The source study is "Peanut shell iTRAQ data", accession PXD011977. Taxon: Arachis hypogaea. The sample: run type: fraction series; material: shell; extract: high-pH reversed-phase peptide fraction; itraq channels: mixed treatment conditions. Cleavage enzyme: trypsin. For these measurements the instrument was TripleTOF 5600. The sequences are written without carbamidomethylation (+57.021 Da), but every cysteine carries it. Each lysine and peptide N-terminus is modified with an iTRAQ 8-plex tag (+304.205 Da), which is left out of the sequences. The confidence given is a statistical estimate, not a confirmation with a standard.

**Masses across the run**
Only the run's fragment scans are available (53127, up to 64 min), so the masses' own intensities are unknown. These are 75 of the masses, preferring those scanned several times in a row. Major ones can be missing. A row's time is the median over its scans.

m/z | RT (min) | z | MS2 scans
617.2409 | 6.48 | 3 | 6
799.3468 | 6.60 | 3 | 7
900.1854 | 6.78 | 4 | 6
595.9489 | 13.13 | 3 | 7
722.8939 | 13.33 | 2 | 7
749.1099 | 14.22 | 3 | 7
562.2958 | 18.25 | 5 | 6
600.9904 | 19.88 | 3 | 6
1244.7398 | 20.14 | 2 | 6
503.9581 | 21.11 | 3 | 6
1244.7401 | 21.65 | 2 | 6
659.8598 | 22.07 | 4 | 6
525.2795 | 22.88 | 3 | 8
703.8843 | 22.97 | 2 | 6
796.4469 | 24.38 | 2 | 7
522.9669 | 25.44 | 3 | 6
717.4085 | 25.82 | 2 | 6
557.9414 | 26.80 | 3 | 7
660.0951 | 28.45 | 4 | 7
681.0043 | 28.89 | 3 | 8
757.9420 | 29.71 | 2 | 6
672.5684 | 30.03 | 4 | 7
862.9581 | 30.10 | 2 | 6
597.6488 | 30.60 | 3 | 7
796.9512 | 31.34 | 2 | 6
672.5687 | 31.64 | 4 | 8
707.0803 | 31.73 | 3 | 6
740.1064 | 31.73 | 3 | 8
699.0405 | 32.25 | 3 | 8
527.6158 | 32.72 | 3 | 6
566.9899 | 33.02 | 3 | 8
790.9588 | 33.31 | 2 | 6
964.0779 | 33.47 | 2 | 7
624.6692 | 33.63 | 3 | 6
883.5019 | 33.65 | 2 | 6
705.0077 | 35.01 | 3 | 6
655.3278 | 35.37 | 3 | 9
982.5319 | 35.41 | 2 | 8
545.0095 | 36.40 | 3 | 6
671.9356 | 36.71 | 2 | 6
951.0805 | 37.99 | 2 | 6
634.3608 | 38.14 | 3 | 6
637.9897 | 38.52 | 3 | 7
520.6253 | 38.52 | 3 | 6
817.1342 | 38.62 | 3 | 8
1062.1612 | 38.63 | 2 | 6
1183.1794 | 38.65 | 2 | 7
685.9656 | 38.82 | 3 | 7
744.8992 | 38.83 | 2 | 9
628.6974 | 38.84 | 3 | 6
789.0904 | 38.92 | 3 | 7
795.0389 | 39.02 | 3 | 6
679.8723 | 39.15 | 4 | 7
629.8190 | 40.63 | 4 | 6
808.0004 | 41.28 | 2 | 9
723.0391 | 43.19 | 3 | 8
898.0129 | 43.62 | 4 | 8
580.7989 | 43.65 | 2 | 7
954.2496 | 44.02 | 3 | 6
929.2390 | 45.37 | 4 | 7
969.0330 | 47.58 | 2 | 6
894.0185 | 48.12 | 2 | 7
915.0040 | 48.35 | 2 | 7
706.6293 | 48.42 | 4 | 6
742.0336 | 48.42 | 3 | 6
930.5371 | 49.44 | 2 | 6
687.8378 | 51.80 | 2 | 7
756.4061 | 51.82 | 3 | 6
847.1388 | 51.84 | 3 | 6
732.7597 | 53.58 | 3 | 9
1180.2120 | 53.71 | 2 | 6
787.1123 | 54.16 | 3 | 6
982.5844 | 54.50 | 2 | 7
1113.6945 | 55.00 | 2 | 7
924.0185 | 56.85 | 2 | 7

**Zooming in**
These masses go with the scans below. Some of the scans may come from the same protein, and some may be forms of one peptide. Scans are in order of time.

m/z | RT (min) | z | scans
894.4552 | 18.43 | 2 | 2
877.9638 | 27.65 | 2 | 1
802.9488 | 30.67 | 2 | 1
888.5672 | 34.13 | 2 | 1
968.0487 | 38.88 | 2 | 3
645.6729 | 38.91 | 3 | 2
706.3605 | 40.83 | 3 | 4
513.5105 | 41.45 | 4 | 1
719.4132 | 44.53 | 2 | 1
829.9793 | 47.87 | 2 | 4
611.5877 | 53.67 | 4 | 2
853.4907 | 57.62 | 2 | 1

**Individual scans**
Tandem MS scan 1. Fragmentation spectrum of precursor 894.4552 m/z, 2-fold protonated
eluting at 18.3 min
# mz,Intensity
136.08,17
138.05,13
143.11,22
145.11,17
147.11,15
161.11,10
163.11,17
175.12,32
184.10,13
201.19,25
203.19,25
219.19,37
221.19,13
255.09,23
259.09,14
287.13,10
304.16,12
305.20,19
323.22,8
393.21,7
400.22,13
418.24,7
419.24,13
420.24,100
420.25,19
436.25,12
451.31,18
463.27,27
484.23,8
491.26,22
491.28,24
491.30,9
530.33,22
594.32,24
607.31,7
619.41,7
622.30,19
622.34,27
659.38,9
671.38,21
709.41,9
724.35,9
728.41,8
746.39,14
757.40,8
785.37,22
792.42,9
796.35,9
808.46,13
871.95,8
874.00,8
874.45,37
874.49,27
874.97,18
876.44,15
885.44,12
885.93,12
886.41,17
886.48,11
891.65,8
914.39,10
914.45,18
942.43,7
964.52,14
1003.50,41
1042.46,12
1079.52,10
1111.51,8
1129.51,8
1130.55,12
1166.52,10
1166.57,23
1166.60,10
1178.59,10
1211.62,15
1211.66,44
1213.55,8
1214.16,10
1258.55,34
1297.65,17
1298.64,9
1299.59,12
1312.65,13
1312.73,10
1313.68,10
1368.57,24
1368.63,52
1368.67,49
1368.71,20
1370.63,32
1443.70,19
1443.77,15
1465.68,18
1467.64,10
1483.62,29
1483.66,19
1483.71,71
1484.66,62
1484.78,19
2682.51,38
Best hit: DAMYEQSELIER
Estimated probability: 99%
Alternative assignments: none close
Protein: Nucleoporin NSP1-like C-terminal domain-containing protein (Ahy_A06g030067, A0A445CV67)
Annotated peaks: {"175.12": "y1", "304.16": "y2", "530.33": "y4", "659.38": "y5", "746.39": "y6", "874.45": "y7", "1003.50": "y8", "1166.57": "y9", "1368.63": "y11", "420.24": "b1", "491.28": "b2", "622.30": "b3", "785.37": "b4", "1042.46": "b6", "1129.51": "b7", "1258.55": "b8", "287.13": "y2-NH3", "400.22": "y3-NH3", "1111.51": "b7-H2O", "463.27": "a2", "594.32": "a3", "885.44": "parent-H2O(2+)", "885.93": "parent-NH3(2+)", "136.08": "imm. Y"}

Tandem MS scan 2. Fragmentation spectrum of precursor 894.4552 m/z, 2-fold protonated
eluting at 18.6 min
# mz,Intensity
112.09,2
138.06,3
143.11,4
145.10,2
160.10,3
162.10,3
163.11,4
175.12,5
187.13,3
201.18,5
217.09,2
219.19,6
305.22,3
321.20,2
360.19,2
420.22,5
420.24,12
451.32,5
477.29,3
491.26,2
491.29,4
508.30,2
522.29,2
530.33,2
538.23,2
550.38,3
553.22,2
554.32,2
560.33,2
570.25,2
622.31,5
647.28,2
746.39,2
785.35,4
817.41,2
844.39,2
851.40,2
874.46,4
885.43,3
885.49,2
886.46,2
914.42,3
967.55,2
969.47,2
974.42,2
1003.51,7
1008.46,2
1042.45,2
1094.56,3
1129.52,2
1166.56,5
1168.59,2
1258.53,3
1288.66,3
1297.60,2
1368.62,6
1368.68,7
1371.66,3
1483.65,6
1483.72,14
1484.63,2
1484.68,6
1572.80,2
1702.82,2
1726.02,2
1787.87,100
The same precursor as scan 1 and at about the same time. Shared peaks include scan 1's b8, y1, y4, y6, y7, y8, y9 and y11.
Best hit: DAMYEQSELIER
Estimated probability: 99%
Alternative assignments: none close
Protein: Nucleoporin NSP1-like C-terminal domain-containing protein (Ahy_A06g030067, A0A445CV67)
Annotated peaks: {"175.12": "y1", "530.33": "y4", "746.39": "y6", "874.46": "y7", "1003.51": "y8", "1166.56": "y9", "1297.60": "y10", "1368.62": "y11", "420.24": "b1", "622.31": "b3", "914.42": "b5", "1129.52": "b7", "1258.53": "b8", "1371.66": "b9", "885.43": "parent-H2O(2+)", "1787.87": "parent"}

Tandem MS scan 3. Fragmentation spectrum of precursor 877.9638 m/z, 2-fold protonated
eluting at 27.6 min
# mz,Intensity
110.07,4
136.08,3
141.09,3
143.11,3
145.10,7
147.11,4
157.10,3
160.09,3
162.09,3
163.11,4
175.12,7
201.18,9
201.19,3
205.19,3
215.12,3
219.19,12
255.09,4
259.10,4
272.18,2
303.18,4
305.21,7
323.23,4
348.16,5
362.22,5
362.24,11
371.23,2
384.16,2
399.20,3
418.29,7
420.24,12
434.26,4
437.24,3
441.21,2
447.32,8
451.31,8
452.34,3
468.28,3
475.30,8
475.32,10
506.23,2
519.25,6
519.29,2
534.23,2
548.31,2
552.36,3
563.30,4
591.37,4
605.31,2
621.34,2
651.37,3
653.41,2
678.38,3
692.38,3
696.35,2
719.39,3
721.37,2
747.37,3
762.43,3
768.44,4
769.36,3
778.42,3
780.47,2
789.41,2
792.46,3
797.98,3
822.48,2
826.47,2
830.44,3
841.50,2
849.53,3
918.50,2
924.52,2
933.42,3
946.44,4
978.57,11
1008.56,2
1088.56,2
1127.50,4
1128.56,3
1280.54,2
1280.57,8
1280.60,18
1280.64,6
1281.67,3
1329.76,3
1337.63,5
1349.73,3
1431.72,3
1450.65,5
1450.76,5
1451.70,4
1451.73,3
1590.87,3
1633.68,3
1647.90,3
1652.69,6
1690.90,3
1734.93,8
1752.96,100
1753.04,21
Best hit: GIPSYWIDSEQR
Estimated probability: 90%
Alternative assignments: none close
Protein: 4-hydroxy-3-methylbut-2-enyl diphosphate reductase (Ahy_B03g068148, A0A445A8U5)
Annotated peaks: {"175.12": "y1", "303.18": "y2", "519.25": "y4", "747.37": "y6", "1280.60": "y10", "362.24": "b1", "475.32": "b2", "822.48": "b5", "1008.56": "b6", "447.32": "a2", "136.08": "imm. Y"}

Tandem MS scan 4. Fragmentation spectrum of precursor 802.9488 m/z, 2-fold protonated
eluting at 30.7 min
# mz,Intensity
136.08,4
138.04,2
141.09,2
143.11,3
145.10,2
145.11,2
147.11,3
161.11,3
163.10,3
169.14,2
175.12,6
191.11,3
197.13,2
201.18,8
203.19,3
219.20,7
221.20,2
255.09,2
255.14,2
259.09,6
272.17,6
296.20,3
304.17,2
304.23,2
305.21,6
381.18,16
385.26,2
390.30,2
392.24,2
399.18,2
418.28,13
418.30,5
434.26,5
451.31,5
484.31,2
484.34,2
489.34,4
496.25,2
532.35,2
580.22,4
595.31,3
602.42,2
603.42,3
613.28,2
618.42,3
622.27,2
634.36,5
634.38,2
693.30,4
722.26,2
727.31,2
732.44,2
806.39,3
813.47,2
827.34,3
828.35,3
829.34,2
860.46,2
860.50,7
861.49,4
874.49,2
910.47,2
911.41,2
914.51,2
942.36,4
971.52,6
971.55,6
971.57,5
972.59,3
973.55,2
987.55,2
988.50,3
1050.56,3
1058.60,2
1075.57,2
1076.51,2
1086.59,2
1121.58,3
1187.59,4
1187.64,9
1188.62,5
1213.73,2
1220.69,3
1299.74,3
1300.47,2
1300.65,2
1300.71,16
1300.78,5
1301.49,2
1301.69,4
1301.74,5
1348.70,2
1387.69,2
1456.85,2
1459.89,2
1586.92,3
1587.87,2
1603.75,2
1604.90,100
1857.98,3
Best hit: LTDGTLSEVLPR
Estimated probability: 90%
Alternative assignments: none close
Protein: CBS domain-containing protein (Ahy_A01g000941, A0A445ELY7)
Annotated peaks: {"175.12": "y1", "272.17": "y2", "385.26": "y3", "484.34": "y4", "813.47": "y7", "914.51": "y8", "971.55": "y9", "1086.59": "y10", "1187.64": "y11", "418.30": "b1", "634.38": "b3", "1121.58": "b8", "1220.69": "b9", "255.14": "y2-NH3", "390.30": "a1"}

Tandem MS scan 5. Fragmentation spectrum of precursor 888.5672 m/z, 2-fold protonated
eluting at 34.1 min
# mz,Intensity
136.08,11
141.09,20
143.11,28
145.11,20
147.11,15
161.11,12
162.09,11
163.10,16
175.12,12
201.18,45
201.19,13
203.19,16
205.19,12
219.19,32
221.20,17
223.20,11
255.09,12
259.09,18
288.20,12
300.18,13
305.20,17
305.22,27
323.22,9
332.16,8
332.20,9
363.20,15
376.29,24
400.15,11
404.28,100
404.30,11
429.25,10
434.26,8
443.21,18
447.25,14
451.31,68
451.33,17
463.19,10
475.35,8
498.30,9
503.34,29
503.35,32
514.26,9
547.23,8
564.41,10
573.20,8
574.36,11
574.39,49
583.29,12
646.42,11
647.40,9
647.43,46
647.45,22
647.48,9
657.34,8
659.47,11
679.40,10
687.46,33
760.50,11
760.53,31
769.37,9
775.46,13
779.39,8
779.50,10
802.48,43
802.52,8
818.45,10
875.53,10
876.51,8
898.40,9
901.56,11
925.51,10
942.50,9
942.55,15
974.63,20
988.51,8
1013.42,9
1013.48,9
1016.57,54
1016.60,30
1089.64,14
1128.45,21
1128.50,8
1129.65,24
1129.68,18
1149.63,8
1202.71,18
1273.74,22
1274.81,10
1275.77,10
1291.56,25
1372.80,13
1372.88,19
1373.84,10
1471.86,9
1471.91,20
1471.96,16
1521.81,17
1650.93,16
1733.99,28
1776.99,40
Best hit: VVALDVDLPVK
Estimated probability: 99%
Alternative assignments: none close
Protein: CBS domain-containing protein (Ahy_A01g000941, A0A445ELY7)
Annotated peaks: {"451.31": "y1", "647.43": "y3", "760.53": "y4", "974.63": "y6", "1089.64": "y7", "1202.71": "y8", "1273.74": "y9", "404.28": "b1", "503.35": "b2", "574.39": "b3", "687.46": "b4", "802.48": "b5", "901.56": "b6", "1016.60": "b7", "1129.68": "b8", "376.29": "a1", "475.35": "a2", "659.47": "a4", "443.21": "internal LDVD"}

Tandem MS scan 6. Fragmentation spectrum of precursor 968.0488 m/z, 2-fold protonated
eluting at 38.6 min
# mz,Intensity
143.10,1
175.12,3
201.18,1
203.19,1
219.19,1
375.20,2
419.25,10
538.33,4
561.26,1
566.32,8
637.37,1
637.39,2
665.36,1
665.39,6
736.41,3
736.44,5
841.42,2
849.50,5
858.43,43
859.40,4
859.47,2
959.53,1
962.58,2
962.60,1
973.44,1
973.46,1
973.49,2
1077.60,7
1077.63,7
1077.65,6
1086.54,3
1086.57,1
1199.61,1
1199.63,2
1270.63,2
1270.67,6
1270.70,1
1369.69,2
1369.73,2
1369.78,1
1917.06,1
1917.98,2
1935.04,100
Best hit: NFVAILDPVTGEAER
Estimated probability: 99%
Alternative assignments: none close
Protein: La protein (Ahy_B10g104983, A0A444X700)
Annotated peaks: {"175.12": "y1", "375.20": "y3", "561.26": "y5", "858.43": "y8", "973.46": "y9", "1086.54": "y10", "1199.63": "y11", "1270.67": "y12", "1369.73": "y13", "419.25": "b1", "566.32": "b2", "665.39": "b3", "736.44": "b4", "849.50": "b5", "962.60": "b6", "1077.63": "b7", "841.42": "y8-NH3", "538.33": "a2", "637.39": "a3", "959.53": "parent-NH3(2+)", "1935.04": "parent"}

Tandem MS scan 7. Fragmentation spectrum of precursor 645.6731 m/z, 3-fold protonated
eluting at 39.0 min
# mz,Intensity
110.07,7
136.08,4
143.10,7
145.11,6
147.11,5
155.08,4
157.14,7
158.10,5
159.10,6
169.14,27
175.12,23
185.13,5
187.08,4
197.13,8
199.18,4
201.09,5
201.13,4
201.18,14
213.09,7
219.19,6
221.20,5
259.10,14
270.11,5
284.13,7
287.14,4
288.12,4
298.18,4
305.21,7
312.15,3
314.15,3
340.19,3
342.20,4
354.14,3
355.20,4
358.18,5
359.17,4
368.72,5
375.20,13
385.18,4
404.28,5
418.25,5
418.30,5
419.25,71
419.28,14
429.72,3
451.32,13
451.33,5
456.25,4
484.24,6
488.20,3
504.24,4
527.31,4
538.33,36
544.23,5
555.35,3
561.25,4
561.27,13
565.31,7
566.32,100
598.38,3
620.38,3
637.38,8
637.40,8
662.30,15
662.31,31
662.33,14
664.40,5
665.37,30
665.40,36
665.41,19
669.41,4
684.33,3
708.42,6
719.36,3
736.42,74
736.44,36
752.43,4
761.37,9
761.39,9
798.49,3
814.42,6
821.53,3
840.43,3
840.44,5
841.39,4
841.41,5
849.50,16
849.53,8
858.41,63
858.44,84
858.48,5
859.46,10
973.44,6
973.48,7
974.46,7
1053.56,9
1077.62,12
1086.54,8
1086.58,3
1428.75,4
Same neutral mass as scan 6, in a different charge state and at about the same time. Recurring here: scan 6's b4, b7, y1, y3, y5, y8, y9 and y10.
Best hit: NFVAILDPVTGEAER
Estimated probability: 99%
Alternative assignments: none close
Protein: La protein (Ahy_B10g104983, A0A444X700)
Annotated peaks: {"175.12": "y1", "375.20": "y3", "504.24": "y4", "561.27": "y5", "662.31": "y6", "761.37": "y7", "858.44": "y8", "429.72": "y8(2+)", "973.48": "y9", "1086.54": "y10", "419.25": "b1", "566.32": "b2", "665.40": "b3", "736.42": "b4", "849.53": "b5", "1077.62": "b7", "287.14": "y2-NH3", "358.18": "y3-NH3", "544.23": "y5-NH3", "840.43": "y8-H2O", "841.41": "y8-NH3", "538.33": "a2", "637.40": "a3", "201.09": "internal EA", "213.09": "internal DP", "342.20": "internal ILD", "355.20": "internal PVTG", "484.24": "internal PVTGE", "305.21": "whole tag"}

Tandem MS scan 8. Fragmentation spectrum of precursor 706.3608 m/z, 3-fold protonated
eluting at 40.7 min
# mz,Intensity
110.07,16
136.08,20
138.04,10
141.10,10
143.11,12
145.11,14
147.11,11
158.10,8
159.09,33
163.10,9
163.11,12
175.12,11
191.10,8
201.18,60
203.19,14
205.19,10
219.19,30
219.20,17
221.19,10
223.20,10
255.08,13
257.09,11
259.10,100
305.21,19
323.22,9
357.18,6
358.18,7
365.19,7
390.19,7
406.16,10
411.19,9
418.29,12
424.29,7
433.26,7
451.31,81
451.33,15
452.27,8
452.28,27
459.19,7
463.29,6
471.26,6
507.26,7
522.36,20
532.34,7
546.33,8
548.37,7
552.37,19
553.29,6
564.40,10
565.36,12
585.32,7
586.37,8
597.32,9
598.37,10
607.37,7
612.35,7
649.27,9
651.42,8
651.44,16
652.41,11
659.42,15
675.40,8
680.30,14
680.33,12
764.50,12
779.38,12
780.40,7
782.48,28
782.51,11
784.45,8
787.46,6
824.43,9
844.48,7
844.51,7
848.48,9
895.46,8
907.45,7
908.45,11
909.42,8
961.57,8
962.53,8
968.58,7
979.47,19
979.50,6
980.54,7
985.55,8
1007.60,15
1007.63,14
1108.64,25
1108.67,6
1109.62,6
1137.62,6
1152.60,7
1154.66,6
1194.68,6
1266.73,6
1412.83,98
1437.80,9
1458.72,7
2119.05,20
Best hit: MEDVEAFFGQHAK
Estimated probability: 90%
Alternative assignments: none close
Protein: La protein (Ahy_B10g104983, A0A444X700)
Annotated peaks: {"451.31": "y1", "522.36": "y2", "659.42": "y3", "787.46": "y4", "844.48": "y5", "1437.80": "y10", "680.33": "b3", "908.45": "b5", "979.47": "b6", "110.07": "imm. H", "305.21": "whole tag"}

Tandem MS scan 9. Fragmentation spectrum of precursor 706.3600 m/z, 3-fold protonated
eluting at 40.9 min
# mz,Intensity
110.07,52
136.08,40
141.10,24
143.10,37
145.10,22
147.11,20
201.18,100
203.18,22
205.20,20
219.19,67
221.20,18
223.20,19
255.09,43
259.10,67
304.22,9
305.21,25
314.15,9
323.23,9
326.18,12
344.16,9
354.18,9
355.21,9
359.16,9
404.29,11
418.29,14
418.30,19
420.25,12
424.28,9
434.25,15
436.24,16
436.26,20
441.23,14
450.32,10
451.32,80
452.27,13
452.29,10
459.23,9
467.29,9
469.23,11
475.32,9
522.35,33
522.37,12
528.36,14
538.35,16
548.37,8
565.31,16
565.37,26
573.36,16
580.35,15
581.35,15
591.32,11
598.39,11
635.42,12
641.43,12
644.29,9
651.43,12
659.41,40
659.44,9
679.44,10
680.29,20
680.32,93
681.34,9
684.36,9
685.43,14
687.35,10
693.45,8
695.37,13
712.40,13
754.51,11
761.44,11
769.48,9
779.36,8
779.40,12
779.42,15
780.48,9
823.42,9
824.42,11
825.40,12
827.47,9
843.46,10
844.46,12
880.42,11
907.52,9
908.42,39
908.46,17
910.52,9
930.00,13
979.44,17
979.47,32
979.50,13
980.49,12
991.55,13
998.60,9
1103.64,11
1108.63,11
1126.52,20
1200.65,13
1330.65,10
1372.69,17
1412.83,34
Same precursor as scan 8 and at about the same time. Shared peaks include scan 8's b3, b6, y1 and y3.
Best hit: MEDVEAFFGQHAK
Estimated probability: 99%
Alternative assignments: none close
Protein: La protein (Ahy_B10g104983, A0A444X700)
Annotated peaks: {"451.32": "y1", "522.35": "y2", "659.41": "y3", "991.55": "y6", "680.32": "b3", "779.40": "b4", "908.42": "b5", "979.47": "b6", "1126.52": "b7", "1330.65": "b9", "827.47": "y5-NH3", "110.07": "imm. H"}

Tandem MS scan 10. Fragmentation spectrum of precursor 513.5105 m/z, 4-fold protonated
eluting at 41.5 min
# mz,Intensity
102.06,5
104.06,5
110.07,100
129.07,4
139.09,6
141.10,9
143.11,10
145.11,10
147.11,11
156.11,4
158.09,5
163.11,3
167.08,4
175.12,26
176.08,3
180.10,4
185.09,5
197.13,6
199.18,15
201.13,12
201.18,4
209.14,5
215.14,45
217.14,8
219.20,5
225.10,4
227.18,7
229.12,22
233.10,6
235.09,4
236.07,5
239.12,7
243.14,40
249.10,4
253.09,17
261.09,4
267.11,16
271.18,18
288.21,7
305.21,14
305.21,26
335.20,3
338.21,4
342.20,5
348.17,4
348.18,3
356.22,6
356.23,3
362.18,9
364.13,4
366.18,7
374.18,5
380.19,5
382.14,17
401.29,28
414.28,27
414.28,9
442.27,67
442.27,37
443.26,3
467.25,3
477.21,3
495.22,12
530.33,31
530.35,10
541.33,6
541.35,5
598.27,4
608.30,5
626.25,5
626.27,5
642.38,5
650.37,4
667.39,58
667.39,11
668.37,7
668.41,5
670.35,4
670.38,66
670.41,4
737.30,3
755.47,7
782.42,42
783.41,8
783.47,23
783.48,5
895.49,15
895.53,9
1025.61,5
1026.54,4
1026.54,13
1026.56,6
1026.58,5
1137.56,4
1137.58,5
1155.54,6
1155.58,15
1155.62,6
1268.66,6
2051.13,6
Best hit: unidentified

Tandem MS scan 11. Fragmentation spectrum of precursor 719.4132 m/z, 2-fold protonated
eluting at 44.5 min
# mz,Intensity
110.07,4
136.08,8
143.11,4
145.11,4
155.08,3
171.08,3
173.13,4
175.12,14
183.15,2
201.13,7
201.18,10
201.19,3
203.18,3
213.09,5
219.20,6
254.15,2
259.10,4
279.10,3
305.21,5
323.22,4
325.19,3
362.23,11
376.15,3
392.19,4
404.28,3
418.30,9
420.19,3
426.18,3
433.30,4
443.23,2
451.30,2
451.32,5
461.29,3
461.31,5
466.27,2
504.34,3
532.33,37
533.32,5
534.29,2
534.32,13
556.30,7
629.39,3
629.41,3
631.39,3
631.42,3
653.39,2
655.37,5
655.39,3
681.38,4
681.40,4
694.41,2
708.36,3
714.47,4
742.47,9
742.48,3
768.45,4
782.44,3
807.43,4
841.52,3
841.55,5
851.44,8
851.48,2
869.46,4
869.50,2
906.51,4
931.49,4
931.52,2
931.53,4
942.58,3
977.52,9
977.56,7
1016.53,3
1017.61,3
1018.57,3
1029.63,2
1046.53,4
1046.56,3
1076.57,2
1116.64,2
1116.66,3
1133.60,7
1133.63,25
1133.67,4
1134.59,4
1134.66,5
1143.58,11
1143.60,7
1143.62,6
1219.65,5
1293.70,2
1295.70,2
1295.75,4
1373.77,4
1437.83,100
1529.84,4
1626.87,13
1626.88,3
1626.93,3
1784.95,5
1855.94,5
Best hit: GVAVVSALFDR
Estimated probability: 99%
Alternative assignments: none close
Protein: Uncharacterized protein (Ahy_B04g069239, A0A444ZC06)
Annotated peaks: {"175.12": "y1", "708.36": "y6", "807.43": "y7", "906.51": "y8", "977.56": "y9", "362.23": "b1", "461.31": "b2", "532.33": "b3", "631.42": "b4", "420.19": "y3-NH3", "433.30": "a2", "504.34": "a3"}
Further peaks fit a co-eluting peptide: TAGFTSFPDYLVLHMR (3+, m/z 720.37): b3 534.32, b5 782.44, b6 869.46, y7 931.52, y9 1143.60

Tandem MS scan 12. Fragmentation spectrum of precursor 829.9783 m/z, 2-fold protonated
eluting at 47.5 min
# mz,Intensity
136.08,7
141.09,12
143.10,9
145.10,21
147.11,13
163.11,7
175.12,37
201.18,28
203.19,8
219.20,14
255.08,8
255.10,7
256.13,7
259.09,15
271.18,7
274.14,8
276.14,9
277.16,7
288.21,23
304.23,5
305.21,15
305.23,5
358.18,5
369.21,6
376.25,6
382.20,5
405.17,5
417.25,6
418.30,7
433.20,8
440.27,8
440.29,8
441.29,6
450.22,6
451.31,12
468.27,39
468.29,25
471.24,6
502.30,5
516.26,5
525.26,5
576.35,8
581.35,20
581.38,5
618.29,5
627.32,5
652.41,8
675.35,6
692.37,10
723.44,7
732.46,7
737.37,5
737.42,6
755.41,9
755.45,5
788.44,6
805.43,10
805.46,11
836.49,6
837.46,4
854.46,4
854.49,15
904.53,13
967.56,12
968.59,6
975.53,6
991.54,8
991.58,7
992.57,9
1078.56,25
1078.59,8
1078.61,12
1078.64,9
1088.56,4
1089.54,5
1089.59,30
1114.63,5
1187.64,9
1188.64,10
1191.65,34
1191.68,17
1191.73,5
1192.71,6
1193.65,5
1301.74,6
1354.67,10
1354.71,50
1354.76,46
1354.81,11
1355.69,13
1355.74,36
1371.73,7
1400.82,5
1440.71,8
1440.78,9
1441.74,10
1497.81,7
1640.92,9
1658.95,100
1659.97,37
Best hit: YLSSVLFQELR
Estimated probability: 99%
Alternative assignments: none close
Protein: Cysteine synthase (Ahy_B04g072149, A0A444ZMJ6)
Annotated peaks: {"175.12": "y1", "288.21": "y2", "417.25": "y3", "692.37": "y5", "805.46": "y6", "904.53": "y7", "991.54": "y8", "1078.59": "y9", "1191.68": "y10", "468.27": "b1", "581.35": "b2", "755.41": "b4", "854.49": "b5", "967.56": "b6", "1114.63": "b7", "1371.73": "b9", "271.18": "y2-NH3", "675.35": "y5-NH3", "788.44": "y6-NH3", "737.42": "b4-H2O", "836.49": "b5-H2O", "1354.71": "b9-NH3", "405.17": "internal FQE", "136.08": "imm. Y", "305.21": "whole tag"}

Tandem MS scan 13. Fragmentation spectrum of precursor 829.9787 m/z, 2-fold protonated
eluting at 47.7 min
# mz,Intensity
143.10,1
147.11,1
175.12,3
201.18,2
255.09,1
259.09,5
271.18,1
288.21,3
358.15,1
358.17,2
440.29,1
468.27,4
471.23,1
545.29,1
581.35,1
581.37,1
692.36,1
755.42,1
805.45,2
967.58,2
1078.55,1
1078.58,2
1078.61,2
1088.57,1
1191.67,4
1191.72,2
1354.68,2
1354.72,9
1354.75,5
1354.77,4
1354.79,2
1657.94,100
The same precursor as scan 12 and at about the same time. The peaks in common include scan 12's b4, b6, y1, y2, y5, y6, y9 and y10.
Best hit: YLSSVLFQELR
Estimated probability: 99%
Alternative assignments: none close
Protein: Cysteine synthase (Ahy_B04g072149, A0A444ZMJ6)
Annotated peaks: {"175.12": "y1", "288.21": "y2", "545.29": "y4", "692.36": "y5", "805.45": "y6", "1078.58": "y9", "1191.67": "y10", "468.27": "b1", "581.35": "b2", "755.42": "b4", "967.58": "b6", "271.18": "y2-NH3", "1354.72": "b9-NH3"}

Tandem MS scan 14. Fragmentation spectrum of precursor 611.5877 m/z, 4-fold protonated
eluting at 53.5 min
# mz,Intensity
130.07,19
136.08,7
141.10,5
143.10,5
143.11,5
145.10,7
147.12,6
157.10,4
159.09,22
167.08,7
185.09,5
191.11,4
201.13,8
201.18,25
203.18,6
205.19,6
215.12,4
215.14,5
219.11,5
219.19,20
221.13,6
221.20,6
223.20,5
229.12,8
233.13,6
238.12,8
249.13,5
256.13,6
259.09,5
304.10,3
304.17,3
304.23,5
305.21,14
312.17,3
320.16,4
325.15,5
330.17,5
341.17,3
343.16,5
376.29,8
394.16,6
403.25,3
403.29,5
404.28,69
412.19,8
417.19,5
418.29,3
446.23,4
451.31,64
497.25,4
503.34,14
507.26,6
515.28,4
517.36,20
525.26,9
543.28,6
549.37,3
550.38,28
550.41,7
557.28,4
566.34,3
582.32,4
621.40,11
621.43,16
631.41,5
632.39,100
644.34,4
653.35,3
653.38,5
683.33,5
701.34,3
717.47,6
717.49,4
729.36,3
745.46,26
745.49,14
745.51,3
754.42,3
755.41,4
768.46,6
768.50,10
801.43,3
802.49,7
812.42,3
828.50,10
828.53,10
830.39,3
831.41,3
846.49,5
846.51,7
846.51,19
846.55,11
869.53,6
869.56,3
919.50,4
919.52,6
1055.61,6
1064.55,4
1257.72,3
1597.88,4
Best hit: not identified

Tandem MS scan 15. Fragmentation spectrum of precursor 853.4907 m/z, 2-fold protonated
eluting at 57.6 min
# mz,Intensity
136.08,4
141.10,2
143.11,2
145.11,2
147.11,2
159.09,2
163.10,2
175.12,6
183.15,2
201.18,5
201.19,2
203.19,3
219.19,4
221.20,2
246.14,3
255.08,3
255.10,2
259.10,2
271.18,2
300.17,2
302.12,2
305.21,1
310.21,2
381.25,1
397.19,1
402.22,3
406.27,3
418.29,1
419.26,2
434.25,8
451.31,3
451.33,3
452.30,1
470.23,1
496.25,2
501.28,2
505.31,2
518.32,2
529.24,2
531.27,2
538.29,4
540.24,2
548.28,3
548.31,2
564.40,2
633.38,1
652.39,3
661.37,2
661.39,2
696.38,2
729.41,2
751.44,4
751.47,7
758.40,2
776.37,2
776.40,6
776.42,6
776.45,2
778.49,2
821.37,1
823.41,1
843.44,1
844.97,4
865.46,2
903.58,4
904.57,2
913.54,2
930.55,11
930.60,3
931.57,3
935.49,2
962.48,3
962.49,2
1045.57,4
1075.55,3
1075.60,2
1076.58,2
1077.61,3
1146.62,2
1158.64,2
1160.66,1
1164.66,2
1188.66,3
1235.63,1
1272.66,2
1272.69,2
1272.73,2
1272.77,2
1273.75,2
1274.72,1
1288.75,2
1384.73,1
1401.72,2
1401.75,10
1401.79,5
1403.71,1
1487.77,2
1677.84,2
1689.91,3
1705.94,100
Best hit: ENLDWLIVMLR
Estimated probability: 99%
Alternative assignments: none close
Protein: RING-type E3 ubiquitin transferase (Ahy_A10g047014, A0A445B1C0)
Annotated peaks: {"175.12": "y1", "518.32": "y4", "930.55": "y7", "1045.57": "y8", "1272.73": "y10", "434.25": "b1", "548.31": "b2", "661.39": "b3", "776.42": "b4", "962.49": "b5", "1075.55": "b6", "1188.66": "b7", "271.18": "y2-NH3", "402.22": "y3-NH3", "501.28": "y4-NH3", "913.54": "y7-NH3", "531.27": "b2-NH3", "758.40": "b4-H2O", "1401.75": "b9-NH3", "406.27": "a1", "633.38": "a3", "844.97": "parent-NH3(2+)", "529.24": "internal NLDW"}

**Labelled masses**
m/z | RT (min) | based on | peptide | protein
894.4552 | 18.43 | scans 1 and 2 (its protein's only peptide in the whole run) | DAMYEQSELIER | Nucleoporin NSP1-like C-terminal domain-containing protein (A0A445CV67) (rests on one peptide)
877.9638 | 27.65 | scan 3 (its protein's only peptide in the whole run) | GIPSYWIDSEQR | 4-hydroxy-3-methylbut-2-enyl diphosphate reductase (A0A445A8U5) (rests on one peptide)
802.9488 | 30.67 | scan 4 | LTDGTLSEVLPR | CBS domain-containing protein (A0A445ELY7)
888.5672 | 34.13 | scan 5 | VVALDVDLPVK | CBS domain-containing protein (A0A445ELY7)
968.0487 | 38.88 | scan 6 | NFVAILDPVTGEAER | La protein (A0A444X700)
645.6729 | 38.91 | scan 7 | NFVAILDPVTGEAER | La protein (A0A444X700)
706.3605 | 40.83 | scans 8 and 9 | MEDVEAFFGQHAK | La protein (A0A444X700)
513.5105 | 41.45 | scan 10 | unlabelled | -
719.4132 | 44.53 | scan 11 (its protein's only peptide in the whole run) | GVAVVSALFDR | Uncharacterized protein (A0A444ZC06) (rests on one peptide)
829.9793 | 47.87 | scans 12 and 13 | YLSSVLFQELR | Cysteine synthase (A0A444ZMJ6)
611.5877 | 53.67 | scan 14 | unlabelled | -
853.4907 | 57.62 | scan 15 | ENLDWLIVMLR | RING-type E3 ubiquitin transferase (A0A445B1C0)

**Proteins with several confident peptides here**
- Scans 4 and 5: 2 peptides of CBS domain-containing protein (Ahy_A01g000941, A0A445ELY7). These scans cover residues 143-154 and 186-196 of its 499 residues.
- Scans 6, 7, 8 and 9: 2 peptides of La protein (Ahy_B10g104983, A0A444X700). These scans cover residues 129-141 and 402-416 of its 468 residues.